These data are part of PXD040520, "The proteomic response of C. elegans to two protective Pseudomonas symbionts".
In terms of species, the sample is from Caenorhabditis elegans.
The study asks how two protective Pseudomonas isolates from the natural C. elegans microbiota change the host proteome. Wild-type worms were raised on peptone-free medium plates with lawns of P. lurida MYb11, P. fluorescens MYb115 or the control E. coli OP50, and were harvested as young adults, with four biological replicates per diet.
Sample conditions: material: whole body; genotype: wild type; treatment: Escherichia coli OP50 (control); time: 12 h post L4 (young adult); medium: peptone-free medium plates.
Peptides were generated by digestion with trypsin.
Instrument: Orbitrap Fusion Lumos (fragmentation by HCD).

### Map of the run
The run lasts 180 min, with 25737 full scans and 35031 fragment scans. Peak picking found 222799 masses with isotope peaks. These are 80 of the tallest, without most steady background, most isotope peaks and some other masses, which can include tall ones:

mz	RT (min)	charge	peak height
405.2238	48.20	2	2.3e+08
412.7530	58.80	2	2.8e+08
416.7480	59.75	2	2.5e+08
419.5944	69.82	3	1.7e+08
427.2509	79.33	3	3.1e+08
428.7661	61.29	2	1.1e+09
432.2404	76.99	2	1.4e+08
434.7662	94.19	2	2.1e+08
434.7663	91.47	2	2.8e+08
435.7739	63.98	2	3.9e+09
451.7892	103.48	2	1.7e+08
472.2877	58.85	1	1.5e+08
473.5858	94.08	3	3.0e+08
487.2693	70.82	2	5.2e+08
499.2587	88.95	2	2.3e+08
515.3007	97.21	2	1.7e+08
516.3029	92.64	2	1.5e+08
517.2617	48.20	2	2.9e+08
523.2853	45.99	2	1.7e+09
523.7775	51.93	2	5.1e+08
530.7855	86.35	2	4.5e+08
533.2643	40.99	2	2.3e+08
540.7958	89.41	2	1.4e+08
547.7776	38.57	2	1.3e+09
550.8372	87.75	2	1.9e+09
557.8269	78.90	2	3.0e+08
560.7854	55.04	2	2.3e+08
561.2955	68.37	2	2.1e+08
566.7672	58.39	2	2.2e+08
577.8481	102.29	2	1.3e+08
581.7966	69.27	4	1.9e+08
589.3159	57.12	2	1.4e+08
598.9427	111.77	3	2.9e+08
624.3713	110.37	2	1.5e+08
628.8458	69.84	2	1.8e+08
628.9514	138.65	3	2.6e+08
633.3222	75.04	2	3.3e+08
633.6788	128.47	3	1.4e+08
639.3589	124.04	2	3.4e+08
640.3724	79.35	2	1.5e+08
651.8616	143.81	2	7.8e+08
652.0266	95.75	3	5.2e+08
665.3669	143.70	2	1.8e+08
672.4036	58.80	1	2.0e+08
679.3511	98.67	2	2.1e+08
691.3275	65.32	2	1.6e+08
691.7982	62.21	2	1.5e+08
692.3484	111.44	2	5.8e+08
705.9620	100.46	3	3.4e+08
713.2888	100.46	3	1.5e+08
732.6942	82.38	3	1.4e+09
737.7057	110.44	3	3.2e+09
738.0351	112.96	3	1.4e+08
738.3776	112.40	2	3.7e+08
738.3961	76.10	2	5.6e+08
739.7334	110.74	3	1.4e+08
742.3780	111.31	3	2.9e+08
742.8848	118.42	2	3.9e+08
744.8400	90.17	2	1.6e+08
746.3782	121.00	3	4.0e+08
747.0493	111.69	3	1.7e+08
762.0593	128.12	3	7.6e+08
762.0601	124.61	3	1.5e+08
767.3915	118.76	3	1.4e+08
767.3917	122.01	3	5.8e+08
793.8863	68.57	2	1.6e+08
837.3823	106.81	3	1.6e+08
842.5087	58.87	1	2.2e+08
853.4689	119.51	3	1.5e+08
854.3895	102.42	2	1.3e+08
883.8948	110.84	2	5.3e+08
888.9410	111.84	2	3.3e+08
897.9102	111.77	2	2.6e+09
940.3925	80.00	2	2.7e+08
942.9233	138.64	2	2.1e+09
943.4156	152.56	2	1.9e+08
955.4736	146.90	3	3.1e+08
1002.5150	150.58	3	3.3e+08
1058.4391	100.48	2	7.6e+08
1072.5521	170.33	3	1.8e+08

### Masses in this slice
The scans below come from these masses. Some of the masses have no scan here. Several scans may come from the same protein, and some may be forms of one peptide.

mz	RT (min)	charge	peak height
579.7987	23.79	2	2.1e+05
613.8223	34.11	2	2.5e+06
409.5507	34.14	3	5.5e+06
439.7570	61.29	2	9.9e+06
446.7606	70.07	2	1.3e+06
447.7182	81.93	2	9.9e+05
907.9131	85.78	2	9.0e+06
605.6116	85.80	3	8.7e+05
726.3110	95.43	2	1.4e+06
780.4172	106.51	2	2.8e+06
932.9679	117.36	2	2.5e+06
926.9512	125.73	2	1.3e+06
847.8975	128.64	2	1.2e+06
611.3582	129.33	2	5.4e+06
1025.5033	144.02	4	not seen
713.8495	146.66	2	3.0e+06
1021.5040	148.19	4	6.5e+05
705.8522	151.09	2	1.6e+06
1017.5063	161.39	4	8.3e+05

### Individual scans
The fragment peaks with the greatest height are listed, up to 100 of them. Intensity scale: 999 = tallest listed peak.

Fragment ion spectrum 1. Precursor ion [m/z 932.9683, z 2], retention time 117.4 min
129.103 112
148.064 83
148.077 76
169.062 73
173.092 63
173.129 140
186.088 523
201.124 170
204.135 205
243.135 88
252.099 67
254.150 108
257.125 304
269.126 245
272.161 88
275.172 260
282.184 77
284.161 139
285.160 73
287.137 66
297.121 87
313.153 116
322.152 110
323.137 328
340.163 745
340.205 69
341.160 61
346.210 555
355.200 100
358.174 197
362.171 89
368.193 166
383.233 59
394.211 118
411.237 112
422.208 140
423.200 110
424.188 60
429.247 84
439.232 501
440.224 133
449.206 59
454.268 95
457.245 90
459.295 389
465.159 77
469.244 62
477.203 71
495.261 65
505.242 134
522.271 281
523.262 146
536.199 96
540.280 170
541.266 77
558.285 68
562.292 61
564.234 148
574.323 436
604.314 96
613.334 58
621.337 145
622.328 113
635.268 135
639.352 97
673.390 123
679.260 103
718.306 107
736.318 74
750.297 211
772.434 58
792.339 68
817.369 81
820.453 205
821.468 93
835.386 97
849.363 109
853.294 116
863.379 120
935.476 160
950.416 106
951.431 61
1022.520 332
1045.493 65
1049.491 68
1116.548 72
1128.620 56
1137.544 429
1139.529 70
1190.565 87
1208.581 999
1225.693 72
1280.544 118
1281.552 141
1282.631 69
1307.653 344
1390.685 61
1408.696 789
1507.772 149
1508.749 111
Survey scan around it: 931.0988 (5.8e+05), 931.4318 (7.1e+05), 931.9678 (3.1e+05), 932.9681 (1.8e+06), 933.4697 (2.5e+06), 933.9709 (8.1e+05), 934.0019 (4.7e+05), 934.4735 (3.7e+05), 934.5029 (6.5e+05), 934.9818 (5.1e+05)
Likeliest peptide: ANATVTVADSDFVDIAAGK
ID confidence: 99%
From: SCP2 domain-containing protein (dhs-28, Q21481)
Peak annotations:
- y12+, 1208.58
- y14+, 1408.70
- b4-H2O+, 340.16
- y4+, 346.21
- b2+, 186.09
- b5-H2O+, 439.23
- y6+, 574.32
- y11+, 1137.54
- y5+, 459.30
- y13+, 1307.65
- y10+, 1022.52
- b3+, 257.13
- y3+, 275.17
- int(NAT-H2O), 269.13
- y2+, 204.14
- y8+, 820.45
- b4+, 358.17
- int(TV), 201.12
- b6-H2O+, 540.28
- y9+, 935.48
- y15+, 1507.77
- int(TV-CO), 173.13
- y7+, 673.39
- y1-H2O+, 129.10
- int(ATV-H2O), 254.15
- b7-H2O+, 639.35
- b5+, 457.25
- int(DFV), 362.17
- int(ATV), 272.16
- y12-H2O+, 1190.57
- a5+, 429.25
- b6-NH3+, 541.27
- b2-NH3+, 169.06
- int(DFVD), 477.20
- b6+, 558.29
- int(NAT), 287.14
- b11+, 1045.49
- int(AT), 173.09
- y14-H2O+, 1390.69
- int(SDFV), 449.21

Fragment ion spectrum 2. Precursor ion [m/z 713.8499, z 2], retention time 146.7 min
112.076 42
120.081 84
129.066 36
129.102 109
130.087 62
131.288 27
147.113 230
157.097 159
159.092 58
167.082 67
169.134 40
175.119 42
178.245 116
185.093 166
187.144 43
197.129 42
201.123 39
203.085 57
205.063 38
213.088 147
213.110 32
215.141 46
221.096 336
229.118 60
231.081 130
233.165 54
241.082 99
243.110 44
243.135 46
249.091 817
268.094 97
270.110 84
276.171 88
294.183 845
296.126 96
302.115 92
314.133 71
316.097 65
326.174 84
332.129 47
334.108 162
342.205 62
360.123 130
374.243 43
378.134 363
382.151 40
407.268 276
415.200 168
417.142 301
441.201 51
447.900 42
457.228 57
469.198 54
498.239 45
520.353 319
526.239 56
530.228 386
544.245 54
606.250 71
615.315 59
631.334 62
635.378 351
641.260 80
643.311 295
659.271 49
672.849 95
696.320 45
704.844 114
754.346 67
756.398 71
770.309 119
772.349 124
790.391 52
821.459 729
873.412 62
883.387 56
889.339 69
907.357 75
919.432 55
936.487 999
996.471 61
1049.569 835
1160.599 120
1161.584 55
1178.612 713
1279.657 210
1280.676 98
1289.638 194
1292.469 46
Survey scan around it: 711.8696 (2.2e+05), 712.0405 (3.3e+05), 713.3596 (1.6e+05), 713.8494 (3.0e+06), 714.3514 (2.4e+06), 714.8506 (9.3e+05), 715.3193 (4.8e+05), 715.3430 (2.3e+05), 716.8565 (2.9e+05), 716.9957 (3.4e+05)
Likeliest peptide: M(+15.99)TELDWDLIFK
ID confidence: 99%
From: SCP2 domain-containing protein (dhs-28, Q21481)
Peak annotations:
- y7+, 936.49
- y2+, 294.18
- y8+, 1049.57
- b2+, 249.09
- y6+, 821.46
- y9+, 1178.61
- int(LDWD), 530.23
- b3+, 378.13
- y5+, 635.38
- a2+, 221.10
- y4+, 520.35
- int(DWD), 417.14
- y3+, 407.27
- y1+, 147.11
- y10+, 1279.66
- int(LDW), 415.20
- b2-CH4SO+, 185.09
- b2-H2O+, 231.08
- b3-H2O+, 360.12
- y9-H2O+, 1160.60
- p-H2O++, 704.84
- y1-H2O+, 129.10
- int(DW), 302.12
- y2-H2O+, 276.17
- Imm-F, 120.08
- b7+, 907.36
- b5+, 606.25
- b7-H2O+, 889.34
- y1-NH3+, 130.09
- y10-H2O++, 631.33
- int(DLI), 342.21
- int(LD), 229.12
- Imm-W, 159.09
- y9-NH3+, 1161.58
- int(ELDW), 544.25
- int(EL-CO), 215.14
- int(EL), 243.14
- int(LIF), 374.24
- int(LD-CO), 201.12

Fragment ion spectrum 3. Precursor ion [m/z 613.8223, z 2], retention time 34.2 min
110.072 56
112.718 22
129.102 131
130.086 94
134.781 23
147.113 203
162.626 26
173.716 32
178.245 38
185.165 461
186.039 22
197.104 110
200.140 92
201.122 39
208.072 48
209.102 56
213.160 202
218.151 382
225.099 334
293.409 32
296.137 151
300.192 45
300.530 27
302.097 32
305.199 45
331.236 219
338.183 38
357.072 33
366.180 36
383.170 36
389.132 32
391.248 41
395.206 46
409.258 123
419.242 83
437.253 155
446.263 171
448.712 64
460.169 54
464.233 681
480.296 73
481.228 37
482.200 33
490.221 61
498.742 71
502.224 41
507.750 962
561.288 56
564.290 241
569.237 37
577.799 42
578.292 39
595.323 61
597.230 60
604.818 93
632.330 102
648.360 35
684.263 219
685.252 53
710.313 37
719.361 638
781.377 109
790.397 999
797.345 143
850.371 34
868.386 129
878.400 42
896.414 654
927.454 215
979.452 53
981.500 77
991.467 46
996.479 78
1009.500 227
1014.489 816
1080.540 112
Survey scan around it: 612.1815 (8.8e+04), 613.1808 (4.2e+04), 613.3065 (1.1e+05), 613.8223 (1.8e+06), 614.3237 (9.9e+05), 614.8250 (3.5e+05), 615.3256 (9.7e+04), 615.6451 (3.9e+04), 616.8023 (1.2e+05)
Likeliest peptide: VISHASADDIAK
ID confidence: 99%
From: SCP2 domain-containing protein (dhs-28, Q21481)
Peak annotations:
- y8+, 790.40
- y10++, 507.75
- y10+, 1014.49
- y9++, 464.23
- b9+, 896.41
- y7+, 719.36
- a2+, 185.17
- y2+, 218.15
- int(SH), 225.10
- y11++, 564.29
- b10+, 1009.50
- y3+, 331.24
- y9+, 927.45
- y1+, 147.11
- b2+, 213.16
- y4+, 446.26
- b4+, 437.25
- int(SHA), 296.14
- y1-H2O+, 129.10
- a4+, 409.26
- b11+, 1080.54
- int(SH-CO), 197.10
- y6+, 632.33
- y1-NH3+, 130.09
- p-H2O++, 604.82
- y2-H2O+, 200.14
- b4-H2O+, 419.24
- y10-H2O+, 996.48
- a10+, 981.50
- y10-H2O++, 498.74
- b9++, 448.71
- b6+, 595.32
- Imm-H, 110.07
- y5+, 561.29
- int(HA), 209.10
- b3+, 300.19
- b9-H2O+, 878.40
- y2-NH3+, 201.12
- int(ISH), 338.18
- int(SHAS), 383.17
- int(SADD), 389.13

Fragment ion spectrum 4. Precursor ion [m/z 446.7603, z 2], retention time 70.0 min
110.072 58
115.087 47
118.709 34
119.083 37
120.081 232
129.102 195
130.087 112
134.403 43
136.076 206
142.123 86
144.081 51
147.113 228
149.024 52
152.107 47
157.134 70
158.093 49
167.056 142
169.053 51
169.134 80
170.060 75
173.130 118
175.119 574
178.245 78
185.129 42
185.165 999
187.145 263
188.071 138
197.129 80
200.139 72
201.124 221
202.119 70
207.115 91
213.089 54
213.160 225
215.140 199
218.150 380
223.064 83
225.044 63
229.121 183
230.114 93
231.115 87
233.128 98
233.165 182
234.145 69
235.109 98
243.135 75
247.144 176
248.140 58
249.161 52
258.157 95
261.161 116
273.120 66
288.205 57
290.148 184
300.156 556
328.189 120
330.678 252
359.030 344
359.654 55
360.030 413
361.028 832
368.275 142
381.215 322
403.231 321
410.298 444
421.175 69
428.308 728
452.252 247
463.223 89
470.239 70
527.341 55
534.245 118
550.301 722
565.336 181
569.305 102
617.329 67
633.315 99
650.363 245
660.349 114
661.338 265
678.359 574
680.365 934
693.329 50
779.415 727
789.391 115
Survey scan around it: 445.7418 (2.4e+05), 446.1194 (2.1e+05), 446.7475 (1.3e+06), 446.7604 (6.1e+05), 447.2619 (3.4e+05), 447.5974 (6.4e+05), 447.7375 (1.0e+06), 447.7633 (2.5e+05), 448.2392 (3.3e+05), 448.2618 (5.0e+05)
Likeliest peptide: LVDIAYAK
ID confidence: 99%
From: DnaJ homolog subfamily C member 2 (dnj-11, Q94216)
Peak annotations:
- a2+, 185.17
- y6+, 680.37
- int(DIA), 300.16
- y2+, 218.15
- y3+, 381.22
- y4+, 452.25
- y1+, 147.11
- b2+, 213.16
- y2-NH3+, 201.12
- Imm-Y, 136.08
- y1-H2O+, 129.10
- y5+, 565.34
- b3+, 328.19
- y1-NH3+, 130.09
- int(DIAY), 463.22
- y2-H2O+, 200.14

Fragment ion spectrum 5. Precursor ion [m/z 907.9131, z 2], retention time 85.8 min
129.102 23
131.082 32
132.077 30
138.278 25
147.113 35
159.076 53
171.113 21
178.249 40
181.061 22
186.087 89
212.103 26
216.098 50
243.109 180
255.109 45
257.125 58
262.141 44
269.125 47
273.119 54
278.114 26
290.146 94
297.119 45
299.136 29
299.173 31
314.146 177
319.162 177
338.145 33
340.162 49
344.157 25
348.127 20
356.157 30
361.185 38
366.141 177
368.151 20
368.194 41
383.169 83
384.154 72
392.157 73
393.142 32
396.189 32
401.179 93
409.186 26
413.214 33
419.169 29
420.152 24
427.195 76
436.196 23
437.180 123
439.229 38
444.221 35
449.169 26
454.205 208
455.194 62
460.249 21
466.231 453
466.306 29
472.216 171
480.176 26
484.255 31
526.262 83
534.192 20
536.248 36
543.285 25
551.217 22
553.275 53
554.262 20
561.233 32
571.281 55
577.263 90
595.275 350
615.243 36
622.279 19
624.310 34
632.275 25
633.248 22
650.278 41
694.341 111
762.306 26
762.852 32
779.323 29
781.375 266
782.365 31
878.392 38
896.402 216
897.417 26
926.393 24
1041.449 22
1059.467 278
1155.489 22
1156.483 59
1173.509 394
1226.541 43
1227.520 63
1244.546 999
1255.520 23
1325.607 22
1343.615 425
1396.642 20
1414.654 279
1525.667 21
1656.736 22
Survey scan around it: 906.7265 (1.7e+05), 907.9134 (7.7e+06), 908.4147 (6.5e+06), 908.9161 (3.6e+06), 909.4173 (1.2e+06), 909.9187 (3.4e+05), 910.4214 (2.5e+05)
Likeliest peptide: SAGGQAVANYDSVEFGDK
ID confidence: 99%
From: SCP2 domain-containing protein (dhs-28, Q21481)
Peak annotations:
- y11+, 1244.55
- y4+, 466.23
- y12+, 1343.62
- y10+, 1173.51
- y5+, 595.28
- y13+, 1414.65
- y9+, 1059.47
- y7+, 781.38
- y8+, 896.40
- b6-H2O+, 454.21
- int(GGQ), 243.11
- int(AGGQ), 314.15
- y3+, 319.16
- b6+, 472.22
- y6+, 694.34
- b5+, 401.18
- y5-H2O+, 577.26
- int(GQ), 186.09
- b5-H2O+, 383.17
- b5-NH3+, 384.15
- y11-NH3+, 1227.52
- b6-NH3+, 455.19
- y10-NH3+, 1156.48
- int(GQA), 257.13
- b7+, 571.28
- b4+, 273.12
- b7-H2O+, 553.28
- b2+, 159.08
- b3+, 216.10
- b4-H2O+, 255.11
- y2+, 262.14
- y11-H2O+, 1226.54
- y8-H2O+, 878.39
- y1+, 147.11
- a6+, 444.22
- b8-H2O+, 624.31
- y14-H2O++, 762.85
- int(NYD), 393.14
- a2+, 131.08
- int(QAV), 299.17
- int(NYDS), 480.18
- int(NY), 278.11
- int(EFGD), 449.17
- y1-H2O+, 129.10
- y10-H2O+, 1155.49
- y9-H2O+, 1041.45
- y12-H2O+, 1325.61
- int(AV), 171.11
- y13-H2O+, 1396.64
- b7-NH3+, 554.26

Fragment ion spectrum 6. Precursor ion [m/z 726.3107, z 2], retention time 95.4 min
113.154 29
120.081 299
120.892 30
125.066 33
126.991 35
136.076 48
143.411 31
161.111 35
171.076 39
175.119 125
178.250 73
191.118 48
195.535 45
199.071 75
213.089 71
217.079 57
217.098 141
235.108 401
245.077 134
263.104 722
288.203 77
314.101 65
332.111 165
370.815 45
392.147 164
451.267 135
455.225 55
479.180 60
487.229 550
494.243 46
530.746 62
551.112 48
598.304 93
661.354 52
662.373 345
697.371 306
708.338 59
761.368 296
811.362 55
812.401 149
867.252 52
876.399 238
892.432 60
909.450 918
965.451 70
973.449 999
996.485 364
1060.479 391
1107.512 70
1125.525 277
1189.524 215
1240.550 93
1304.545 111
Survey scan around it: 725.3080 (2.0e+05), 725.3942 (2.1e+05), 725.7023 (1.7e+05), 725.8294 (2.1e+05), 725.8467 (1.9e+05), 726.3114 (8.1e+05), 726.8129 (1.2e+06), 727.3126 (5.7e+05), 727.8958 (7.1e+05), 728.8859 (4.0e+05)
Likeliest peptide: FDESPDYM(+15.99)YLR
ID confidence: 99%
From: Casein kinase I isoform alpha (kin-19, P42168)
Peak annotations:
- y7+, 973.45
- y7-CH4SO+, 909.45
- b2+, 263.10
- y7++, 487.23
- a2+, 235.11
- y8+, 1060.48
- y8-CH4SO+, 996.49
- y5-CH4SO+, 697.37
- Imm-F, 120.08
- y5+, 761.37
- y9-CH4SO+, 1125.53
- y6+, 876.40
- y9+, 1189.52
- int(DES), 332.11
- b3+, 392.15
- y6-CH4SO+, 812.40
- y3+, 451.27
- int(DE), 245.08
- y1+, 175.12
- y10+, 1304.55
- y4+, 598.30
- y10-CH4SO+, 1240.55
- y2+, 288.20
- int(PD), 213.09
- int(DES-H2O), 314.10
- y8++, 530.75
- b4+, 479.18
- y7-CH4SO++, 455.23
- Imm-Y, 136.08

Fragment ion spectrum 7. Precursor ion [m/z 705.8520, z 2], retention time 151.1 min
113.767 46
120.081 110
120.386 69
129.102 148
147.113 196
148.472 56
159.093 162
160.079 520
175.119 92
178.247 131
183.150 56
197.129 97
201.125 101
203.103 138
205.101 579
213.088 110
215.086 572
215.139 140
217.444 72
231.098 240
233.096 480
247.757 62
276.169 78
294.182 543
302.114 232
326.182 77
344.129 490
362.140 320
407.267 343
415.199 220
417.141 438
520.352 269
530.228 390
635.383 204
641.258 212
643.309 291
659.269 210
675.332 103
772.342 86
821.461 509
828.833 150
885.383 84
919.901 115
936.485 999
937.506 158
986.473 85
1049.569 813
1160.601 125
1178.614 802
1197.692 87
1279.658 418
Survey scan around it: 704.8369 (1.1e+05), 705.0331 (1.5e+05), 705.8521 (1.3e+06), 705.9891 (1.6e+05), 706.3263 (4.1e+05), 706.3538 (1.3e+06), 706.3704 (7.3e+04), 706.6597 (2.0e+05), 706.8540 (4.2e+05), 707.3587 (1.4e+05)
Compared with scan 2, this peptide measures about 16.00 Da lighter. The peaks in common include that scan's y3+, y4+, y5+, y6+, y7+, y8+, y9+ and y10+. Moved by the same mass: scan 2's b2+ to 233.10, b3+ to 362.14.
Likeliest peptide: MTELDWDLIFK
ID confidence: 99%
From: SCP2 domain-containing protein (dhs-28, Q21481)
Peak annotations:
- y7+, 936.49
- y8+, 1049.57
- y9+, 1178.61
- a2+, 205.10
- b2-H2O+, 215.09
- y2+, 294.18
- y6+, 821.46
- b3-H2O+, 344.13
- b2+, 233.10
- int(DWD), 417.14
- y10+, 1279.66
- int(LDWD), 530.23
- y3+, 407.27
- b3+, 362.14
- y4+, 520.35
- int(TE), 231.10
- int(DW), 302.11
- int(LDW), 415.20
- y5+, 635.38
- y1+, 147.11
- Imm-W, 159.09
- y1-H2O+, 129.10
- int(TE-CO), 203.10
- y9-H2O+, 1160.60
- Imm-F, 120.08
- int(TE-H2O), 213.09

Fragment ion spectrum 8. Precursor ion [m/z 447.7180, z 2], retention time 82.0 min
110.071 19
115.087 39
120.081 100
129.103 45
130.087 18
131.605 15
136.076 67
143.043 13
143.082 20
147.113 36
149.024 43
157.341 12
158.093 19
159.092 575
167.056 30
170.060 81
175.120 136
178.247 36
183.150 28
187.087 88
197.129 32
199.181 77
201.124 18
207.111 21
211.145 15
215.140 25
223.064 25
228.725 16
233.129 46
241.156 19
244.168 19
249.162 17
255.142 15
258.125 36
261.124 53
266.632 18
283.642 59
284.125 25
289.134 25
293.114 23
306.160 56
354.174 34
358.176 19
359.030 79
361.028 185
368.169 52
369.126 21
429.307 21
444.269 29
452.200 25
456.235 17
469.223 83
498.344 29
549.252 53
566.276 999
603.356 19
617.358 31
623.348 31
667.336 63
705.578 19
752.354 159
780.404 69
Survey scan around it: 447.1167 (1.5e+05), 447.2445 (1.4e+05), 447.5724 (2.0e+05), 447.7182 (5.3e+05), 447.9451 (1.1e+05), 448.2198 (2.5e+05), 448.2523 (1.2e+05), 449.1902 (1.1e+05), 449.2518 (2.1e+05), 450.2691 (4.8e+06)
Likeliest peptide: AAWPYMR
ID confidence: 99%
From: SCP2 domain-containing protein (dhs-28, Q21481)
Peak annotations:
- y4+, 566.28
- Imm-W, 159.09
- y5+, 752.35
- y1+, 175.12
- y3+, 469.22
- Imm-Y, 136.08
- y4++, 283.64
- y2+, 306.16
- int(PY), 261.12
- y4-NH3+, 549.25
- y5-NH3++, 368.17
- int(PY-CO), 233.13
- a2+, 115.09
- int(AW), 258.13
- y3-NH3+, 452.20
- y2-NH3+, 289.13
- b2+, 143.08
- y1-NH3+, 158.09

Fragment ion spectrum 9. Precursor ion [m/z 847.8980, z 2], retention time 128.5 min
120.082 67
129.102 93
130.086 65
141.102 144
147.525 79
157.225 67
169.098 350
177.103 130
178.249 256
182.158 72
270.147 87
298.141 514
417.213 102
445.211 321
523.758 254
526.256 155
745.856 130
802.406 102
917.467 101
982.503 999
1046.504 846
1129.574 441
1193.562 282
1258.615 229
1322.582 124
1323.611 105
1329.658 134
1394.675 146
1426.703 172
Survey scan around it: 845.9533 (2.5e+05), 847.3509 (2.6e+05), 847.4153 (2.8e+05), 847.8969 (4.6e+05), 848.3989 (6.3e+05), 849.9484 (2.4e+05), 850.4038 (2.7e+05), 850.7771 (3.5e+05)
Likeliest peptide: GFPAEFPM(+15.99)YLSYTR
ID confidence: 90%
From: Casein kinase I isoform alpha (kin-19, P42168)
Peak annotations:
- y8-CH4SO+, 982.50
- y8+, 1046.50
- int(PAE), 298.14
- y9-CH4SO+, 1129.57
- int(FPAE), 445.21
- y9+, 1193.56
- y8++, 523.76
- y10-CH4SO+, 1258.62
- y12-CH4SO+, 1426.70
- y4+, 526.26
- a2+, 177.10
- y12++, 745.86
- y6+, 802.41
- Imm-F, 120.08

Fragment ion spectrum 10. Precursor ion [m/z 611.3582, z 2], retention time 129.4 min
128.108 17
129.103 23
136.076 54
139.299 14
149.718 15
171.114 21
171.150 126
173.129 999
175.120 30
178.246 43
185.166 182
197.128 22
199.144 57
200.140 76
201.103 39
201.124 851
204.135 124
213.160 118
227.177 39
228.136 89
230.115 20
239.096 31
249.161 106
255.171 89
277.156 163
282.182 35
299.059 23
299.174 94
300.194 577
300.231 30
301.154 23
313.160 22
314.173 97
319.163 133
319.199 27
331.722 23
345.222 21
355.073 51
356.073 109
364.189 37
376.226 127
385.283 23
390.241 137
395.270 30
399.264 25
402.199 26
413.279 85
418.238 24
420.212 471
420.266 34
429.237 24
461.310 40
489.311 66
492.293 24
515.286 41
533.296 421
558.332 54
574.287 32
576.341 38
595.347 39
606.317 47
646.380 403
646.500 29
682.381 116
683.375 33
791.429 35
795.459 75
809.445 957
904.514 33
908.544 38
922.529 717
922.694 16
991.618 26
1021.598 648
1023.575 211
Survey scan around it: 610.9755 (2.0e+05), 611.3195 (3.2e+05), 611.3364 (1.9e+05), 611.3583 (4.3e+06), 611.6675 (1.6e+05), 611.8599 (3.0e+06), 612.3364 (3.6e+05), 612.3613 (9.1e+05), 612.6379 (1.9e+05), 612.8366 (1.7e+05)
Likeliest peptide: SIVLYIITDGK
ID confidence: 99%
From: SCP2 domain-containing protein (dhs-28, Q21481)
Peak annotations:
- a2+, 173.13
- y7+, 809.45
- b2+, 201.12
- y8+, 922.53
- y9+, 1021.60
- b3+, 300.19
- y4+, 420.21
- y5+, 533.30
- y6+, 646.38
- int(IV-CO), 185.17
- int(LY), 277.16
- int(LYI), 390.24
- y3+, 319.16
- int(VLY), 376.23
- y2+, 204.14
- int(IV), 213.16
- int(LY-CO), 249.16
- b4+, 413.28
- int(IVLY), 489.31
- Imm-Y, 136.08
- b5-H2O+, 558.33
- y5-H2O+, 515.29
- int(II), 227.18
- b5+, 576.34
- y7-H2O+, 791.43
- b3-H2O+, 282.18
- y8-H2O+, 904.51
- b4-H2O+, 395.27
- y4-H2O+, 402.20
- y1-H2O+, 129.10
- a4+, 385.28
- y3-H2O+, 301.15

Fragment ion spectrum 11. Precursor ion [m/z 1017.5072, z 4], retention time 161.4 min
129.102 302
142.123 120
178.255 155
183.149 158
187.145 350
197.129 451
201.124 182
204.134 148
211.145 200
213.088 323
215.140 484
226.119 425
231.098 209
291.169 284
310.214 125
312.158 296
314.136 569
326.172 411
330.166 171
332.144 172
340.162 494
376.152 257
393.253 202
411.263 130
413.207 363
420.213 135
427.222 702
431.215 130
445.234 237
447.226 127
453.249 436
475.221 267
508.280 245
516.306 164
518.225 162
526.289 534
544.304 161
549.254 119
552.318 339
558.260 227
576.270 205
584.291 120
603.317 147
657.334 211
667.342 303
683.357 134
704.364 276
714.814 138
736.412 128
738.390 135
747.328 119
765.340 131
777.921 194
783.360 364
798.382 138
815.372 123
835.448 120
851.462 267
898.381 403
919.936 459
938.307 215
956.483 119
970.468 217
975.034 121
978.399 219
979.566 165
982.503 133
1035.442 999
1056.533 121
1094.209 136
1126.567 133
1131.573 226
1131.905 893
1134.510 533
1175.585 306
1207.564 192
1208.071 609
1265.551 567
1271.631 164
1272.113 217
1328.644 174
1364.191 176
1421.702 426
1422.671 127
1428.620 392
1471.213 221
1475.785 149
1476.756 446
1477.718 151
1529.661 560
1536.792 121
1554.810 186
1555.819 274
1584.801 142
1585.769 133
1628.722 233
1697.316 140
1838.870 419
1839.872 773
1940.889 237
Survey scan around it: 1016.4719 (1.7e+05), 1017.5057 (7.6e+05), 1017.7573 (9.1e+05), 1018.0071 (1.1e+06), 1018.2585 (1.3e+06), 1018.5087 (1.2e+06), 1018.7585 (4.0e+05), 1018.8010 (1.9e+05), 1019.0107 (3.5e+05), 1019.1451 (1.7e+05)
Likeliest peptide: LTETVMPQNLVDALKPDYVTPLVTYMVHDSFEESGK
ID confidence: 99%
From: SCP2 domain-containing protein (dhs-28, Q21481)
Peak annotations:
- y9+, 1035.44
- y16+ isotope, 1839.87
- b4-H2O+, 427.22
- int(TET-H2O), 314.14
- y11+, 1265.55
- y13+, 1529.66
- b5-H2O+, 526.29
- y10+, 1134.51
- int(PQN), 340.16
- b2+, 215.14
- y16++, 919.94
- b2-H2O+, 197.13
- int(PQNL), 453.25
- y16+, 1838.87
- b3-H2O+, 326.17
- y8+, 898.38
- y12+, 1428.62
- y7+, 783.36
- a2+, 187.15
- int(PQNLV), 552.32
- int(PQNLVD), 667.34
- y1-H2O+, 129.10
- int(ETV-H2O), 312.16
- y3+, 291.17
- int(PDYV), 475.22
- int(PDY), 376.15
- b4+, 445.23
- y14+, 1628.72
- y30+++, 1131.57
- y17++, 970.47
- b6-H2O+, 657.33
- int(PDYVT), 576.27
- y21++, 1207.56
- int(TET), 332.14
- int(ETV), 330.17
- a5+, 516.31
- y22++, 1271.63
- y9++, 518.23
- b5+, 544.30
- y2+, 204.13
- y12++, 714.81
- y4+, 420.21
- y13++, 765.34
- int(TETV), 431.22
- int(VTPL), 411.26
- int(PLV), 310.21
- y28+++, 1056.53
- y5+, 549.25

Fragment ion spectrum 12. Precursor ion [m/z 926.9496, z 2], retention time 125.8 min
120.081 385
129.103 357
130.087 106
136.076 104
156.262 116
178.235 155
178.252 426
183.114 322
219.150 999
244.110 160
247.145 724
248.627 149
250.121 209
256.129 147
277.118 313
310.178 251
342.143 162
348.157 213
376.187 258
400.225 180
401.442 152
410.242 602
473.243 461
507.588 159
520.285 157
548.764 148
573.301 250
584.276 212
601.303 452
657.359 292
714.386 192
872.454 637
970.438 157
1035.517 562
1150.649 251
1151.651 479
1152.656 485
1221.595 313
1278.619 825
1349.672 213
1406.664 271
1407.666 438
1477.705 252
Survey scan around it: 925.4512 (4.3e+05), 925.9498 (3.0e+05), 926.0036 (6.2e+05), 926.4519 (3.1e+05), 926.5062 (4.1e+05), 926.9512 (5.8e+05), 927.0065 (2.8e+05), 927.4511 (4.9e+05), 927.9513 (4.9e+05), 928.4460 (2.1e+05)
Likeliest peptide: VFEAGAGWYGTIQYYK
ID confidence: 99%
From: SCP2 domain-containing protein (dhs-28, Q21481)
Peak annotations:
- a2+, 219.15
- y10+, 1278.62
- b2+, 247.15
- y7+, 872.45
- y8+, 1035.52
- y3+, 473.24
- y4+, 601.30
- y12+ isotope, 1407.67
- Imm-F, 120.08
- y1-H2O+, 129.10
- int(FE), 277.12
- y9+, 1221.60
- y12+, 1406.66
- b3+, 376.19
- y13+, 1477.71
- y2+, 310.18
- int(FEA), 348.16
- y11+, 1349.67
- y4-NH3+, 584.28
- y5+, 714.39
- int(GW), 244.11
- y1-NH3+, 130.09
- Imm-Y, 136.08

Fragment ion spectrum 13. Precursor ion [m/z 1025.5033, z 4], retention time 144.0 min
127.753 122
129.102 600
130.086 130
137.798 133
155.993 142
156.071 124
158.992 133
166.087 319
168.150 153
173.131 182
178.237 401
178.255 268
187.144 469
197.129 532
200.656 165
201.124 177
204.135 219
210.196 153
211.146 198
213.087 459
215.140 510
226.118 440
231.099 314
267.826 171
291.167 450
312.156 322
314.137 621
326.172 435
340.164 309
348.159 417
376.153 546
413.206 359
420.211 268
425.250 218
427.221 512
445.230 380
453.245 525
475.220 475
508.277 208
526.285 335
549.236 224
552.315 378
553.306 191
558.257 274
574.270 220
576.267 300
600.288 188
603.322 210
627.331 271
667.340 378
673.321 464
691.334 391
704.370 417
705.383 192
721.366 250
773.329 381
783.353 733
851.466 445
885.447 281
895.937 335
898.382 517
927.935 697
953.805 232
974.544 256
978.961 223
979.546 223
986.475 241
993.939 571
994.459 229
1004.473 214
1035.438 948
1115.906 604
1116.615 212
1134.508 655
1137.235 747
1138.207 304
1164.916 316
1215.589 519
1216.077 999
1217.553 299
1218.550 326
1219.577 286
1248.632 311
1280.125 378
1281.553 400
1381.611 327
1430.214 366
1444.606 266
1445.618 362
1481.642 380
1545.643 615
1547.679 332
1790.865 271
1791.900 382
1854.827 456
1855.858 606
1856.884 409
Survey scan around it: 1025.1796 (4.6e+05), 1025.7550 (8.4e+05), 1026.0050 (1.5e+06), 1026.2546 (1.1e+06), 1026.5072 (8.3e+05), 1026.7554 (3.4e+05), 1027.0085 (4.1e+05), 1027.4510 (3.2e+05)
Compared with scan 11, the neutral mass is about 31.98 Da heavier. Shared peaks include that scan's b4+, y2+, y3+, y4+, y7+, y8+, y9+ and y10+.
Likeliest peptide: LTETVM(+15.99)PQNLVDALKPDYVTPLVTYM(+15.99)VHDSFEESGK
ID confidence: 90%
From: SCP2 domain-containing protein (dhs-28, Q21481)
Peak annotations:
- y9+, 1035.44
- y7+, 783.35
- y16++, 927.94
- y10+, 1134.51
- y13+, 1545.64
- y1-H2O+, 129.10
- int(PDY), 376.15
- b2-H2O+, 197.13
- int(PQNL), 453.25
- y8+, 898.38
- b4-H2O+, 427.22
- b2+, 215.14
- int(PDYV), 475.22
- a2+, 187.14
- b6-H2O+, 673.32
- y3+, 291.17
- b3-H2O+, 326.17
- int(TVM(+15.99)), 348.16
- y11+, 1281.55
- b6+, 691.33
- y13++, 773.33
- b4+, 445.23
- int(PQNLV), 552.32
- int(PQNLVD), 667.34
- y12+ isotope, 1445.62
- b5-H2O+, 526.29
- y16-CH4SO++, 895.94
- y11-CH4SO+ isotope, 1218.55
- int(PQN), 340.16
- int(PDYVT), 576.27
- y11-CH4SO+, 1217.55
- b6-CH4SO+, 627.33
- y16-CH4SO+, 1790.87
- y4+, 420.21
- y12+, 1444.61
- y2+, 204.14
- y1-NH3+, 130.09

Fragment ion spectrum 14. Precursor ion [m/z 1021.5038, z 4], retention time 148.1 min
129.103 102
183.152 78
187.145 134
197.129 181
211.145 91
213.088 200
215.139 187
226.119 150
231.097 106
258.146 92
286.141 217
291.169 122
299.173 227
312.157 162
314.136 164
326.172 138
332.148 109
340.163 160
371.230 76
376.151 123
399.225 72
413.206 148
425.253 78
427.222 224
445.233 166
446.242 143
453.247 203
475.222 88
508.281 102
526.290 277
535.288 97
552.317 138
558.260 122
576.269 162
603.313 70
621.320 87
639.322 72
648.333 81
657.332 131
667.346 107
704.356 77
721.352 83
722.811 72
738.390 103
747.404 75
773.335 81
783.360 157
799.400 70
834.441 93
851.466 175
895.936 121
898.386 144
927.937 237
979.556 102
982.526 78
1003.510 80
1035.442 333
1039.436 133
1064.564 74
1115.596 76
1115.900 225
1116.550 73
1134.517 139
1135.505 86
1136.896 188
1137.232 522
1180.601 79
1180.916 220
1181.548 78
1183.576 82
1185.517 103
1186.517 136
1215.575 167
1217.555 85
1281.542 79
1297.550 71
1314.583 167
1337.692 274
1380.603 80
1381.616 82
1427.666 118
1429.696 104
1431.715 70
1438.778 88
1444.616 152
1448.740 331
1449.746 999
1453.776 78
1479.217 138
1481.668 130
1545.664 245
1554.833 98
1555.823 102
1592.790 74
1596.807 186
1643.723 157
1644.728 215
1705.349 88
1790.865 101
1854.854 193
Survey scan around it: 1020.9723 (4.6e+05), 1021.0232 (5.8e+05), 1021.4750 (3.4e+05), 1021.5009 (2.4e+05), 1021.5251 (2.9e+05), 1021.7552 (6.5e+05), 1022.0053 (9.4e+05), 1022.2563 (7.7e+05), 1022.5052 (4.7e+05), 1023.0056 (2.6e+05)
Against scan 13, the neutral mass is about 16.00 Da lighter. The peaks in common include that scan's y8+, y9+, y10+, y11+, y12+, y13+, y13++ and y16++.
Likeliest peptide: LTETVMPQNLVDALKPDYVTPLVTYM(+15.99)VHDSFEESGK
ID confidence: 90%
From: SCP2 domain-containing protein (dhs-28, Q21481)
Peak annotations:
- y30+++ isotope, 1137.23
- y9+, 1035.44
- b5-H2O+, 526.29
- y13+, 1545.66
- y16++, 927.94
- b4-H2O+, 427.22
- int(VDA), 286.14
- y14+, 1644.73
- int(PQNL), 453.25
- y16+, 1854.85
- y30+++, 1136.90
- b2+, 215.14
- b2-H2O+, 197.13
- y21++, 1215.58
- b4+, 445.23
- int(TET-H2O), 314.14
- int(PDYVT), 576.27
- int(PQN), 340.16
- y7+, 783.36
- y12+, 1444.62
- y8+, 898.39
- y10+, 1134.52
- int(PQNLV), 552.32
- b3-H2O+, 326.17
- a2+, 187.15
- b6-H2O+, 657.33
- y13-CH4SO+, 1481.67
- int(PDY), 376.15
- y3+, 291.17
- y16-CH4SO++, 895.94
- int(TET), 332.15
- int(PQNLVD), 667.35
- y1-H2O+, 129.10
- y16-CH4SO+, 1790.87
- int(PDYV), 475.22
- y11-CH4SO+, 1217.56
- y21-CH4SO++, 1183.58
- y13++, 773.34
- y11+, 1281.54
- y31+++, 1180.60
- b19++, 1064.56
- int(LVDA), 399.23
- y12++, 722.81
Further peaks fit a co-eluting peptide: AVQFFPTGEAFVVSSIEGR, charge 2, m/z 1021.02; its peaks: b3+ 299.17, b4+ 446.24, y6+ 648.33, y7+ 747.40, y14+ 1448.74

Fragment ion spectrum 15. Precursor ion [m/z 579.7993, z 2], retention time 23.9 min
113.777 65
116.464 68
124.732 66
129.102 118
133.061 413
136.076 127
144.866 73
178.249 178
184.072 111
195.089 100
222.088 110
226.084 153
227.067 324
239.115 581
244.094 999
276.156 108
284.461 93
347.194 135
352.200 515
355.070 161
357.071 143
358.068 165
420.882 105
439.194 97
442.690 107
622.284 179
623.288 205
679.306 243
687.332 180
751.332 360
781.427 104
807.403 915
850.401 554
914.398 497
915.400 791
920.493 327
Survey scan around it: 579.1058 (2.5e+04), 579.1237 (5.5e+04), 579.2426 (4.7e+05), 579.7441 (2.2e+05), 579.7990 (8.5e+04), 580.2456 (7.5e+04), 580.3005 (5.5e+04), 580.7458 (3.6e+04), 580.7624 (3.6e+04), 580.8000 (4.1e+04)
Likeliest peptide: no confident match

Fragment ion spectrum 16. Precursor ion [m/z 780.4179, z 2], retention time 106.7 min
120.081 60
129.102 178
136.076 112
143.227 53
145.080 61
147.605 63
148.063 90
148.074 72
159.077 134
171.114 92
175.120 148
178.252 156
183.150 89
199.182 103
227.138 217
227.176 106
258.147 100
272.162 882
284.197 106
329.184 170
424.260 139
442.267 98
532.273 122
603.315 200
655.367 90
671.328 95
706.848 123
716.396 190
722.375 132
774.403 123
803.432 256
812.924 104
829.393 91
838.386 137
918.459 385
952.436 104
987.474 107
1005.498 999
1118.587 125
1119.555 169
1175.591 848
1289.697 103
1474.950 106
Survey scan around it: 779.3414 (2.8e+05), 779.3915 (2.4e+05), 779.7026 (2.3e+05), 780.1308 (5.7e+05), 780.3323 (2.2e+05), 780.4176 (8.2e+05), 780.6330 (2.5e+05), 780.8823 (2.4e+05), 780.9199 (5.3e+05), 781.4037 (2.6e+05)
Likeliest peptide: SALIGLSN(+0.98)SLAQEGAK
ID confidence: 99%
From: SCP2 domain-containing protein (dhs-28, Q21481)
Peak annotations:
- y10+, 1005.50
- b3+, 272.16
- y12+, 1175.59
- y9+, 918.46
- y8+, 803.43
- y6+, 603.32
- y7+, 716.40
- y1-H2O+, 129.10
- b5-H2O+, 424.26
- b2+, 159.08
- y11+, 1118.59
- y5+, 532.27
- y10-H2O+, 987.47
- int(LIG), 284.20
- int(LI), 227.18
- int(LI-CO), 199.18
- y3-NH3+, 258.15
- b5+, 442.27
- int(IG), 171.11

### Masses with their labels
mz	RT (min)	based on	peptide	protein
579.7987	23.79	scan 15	unknown	-
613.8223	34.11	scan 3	VISHASADDIAK	dhs-28
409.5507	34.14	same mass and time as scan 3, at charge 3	VISHASADDIAK	dhs-28
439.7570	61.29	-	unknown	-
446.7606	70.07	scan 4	LVDIAYAK	dnj-11
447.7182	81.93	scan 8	AAWPYMR	dhs-28
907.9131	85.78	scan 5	SAGGQAVANYDSVEFGDK	dhs-28
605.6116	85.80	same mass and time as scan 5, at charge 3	SAGGQAVANYDSVEFGDK	dhs-28
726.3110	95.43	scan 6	FDESPDYM(+15.99)YLR	kin-19
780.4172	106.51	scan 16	SALIGLSN(+0.98)SLAQEGAK	dhs-28
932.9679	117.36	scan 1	ANATVTVADSDFVDIAAGK	dhs-28
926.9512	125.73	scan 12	VFEAGAGWYGTIQYYK	dhs-28
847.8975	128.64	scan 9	GFPAEFPM(+15.99)YLSYTR	kin-19
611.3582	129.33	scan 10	SIVLYIITDGK	dhs-28
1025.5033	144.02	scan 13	LTETVM(+15.99)PQNLVDALKPDYVTPLVTYM(+15.99)VHDSFEESGK	dhs-28
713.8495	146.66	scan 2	M(+15.99)TELDWDLIFK	dhs-28
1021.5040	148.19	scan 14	LTETVMPQNLVDALKPDYVTPLVTYM(+15.99)VHDSFEESGK	dhs-28
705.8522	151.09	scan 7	MTELDWDLIFK	dhs-28
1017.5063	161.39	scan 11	LTETVMPQNLVDALKPDYVTPLVTYMVHDSFEESGK	dhs-28

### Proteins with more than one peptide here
- Scans 1, 2, 3, 5, 7, 8, 10, 11, 12, 13, 14 and 16: 9 peptides of SCP2 domain-containing protein (dhs-28, Q21481). These scans cover residues 62-79, 109-119, 131-137, 167-182, 198-249, 254-265, 344-354 and 382-400 of its 436 residues.
- Scans 6 and 9: 2 peptides of Casein kinase I isoform alpha (kin-19, P42168). These scans cover residues 250-263 and 267-277 of its 341 residues.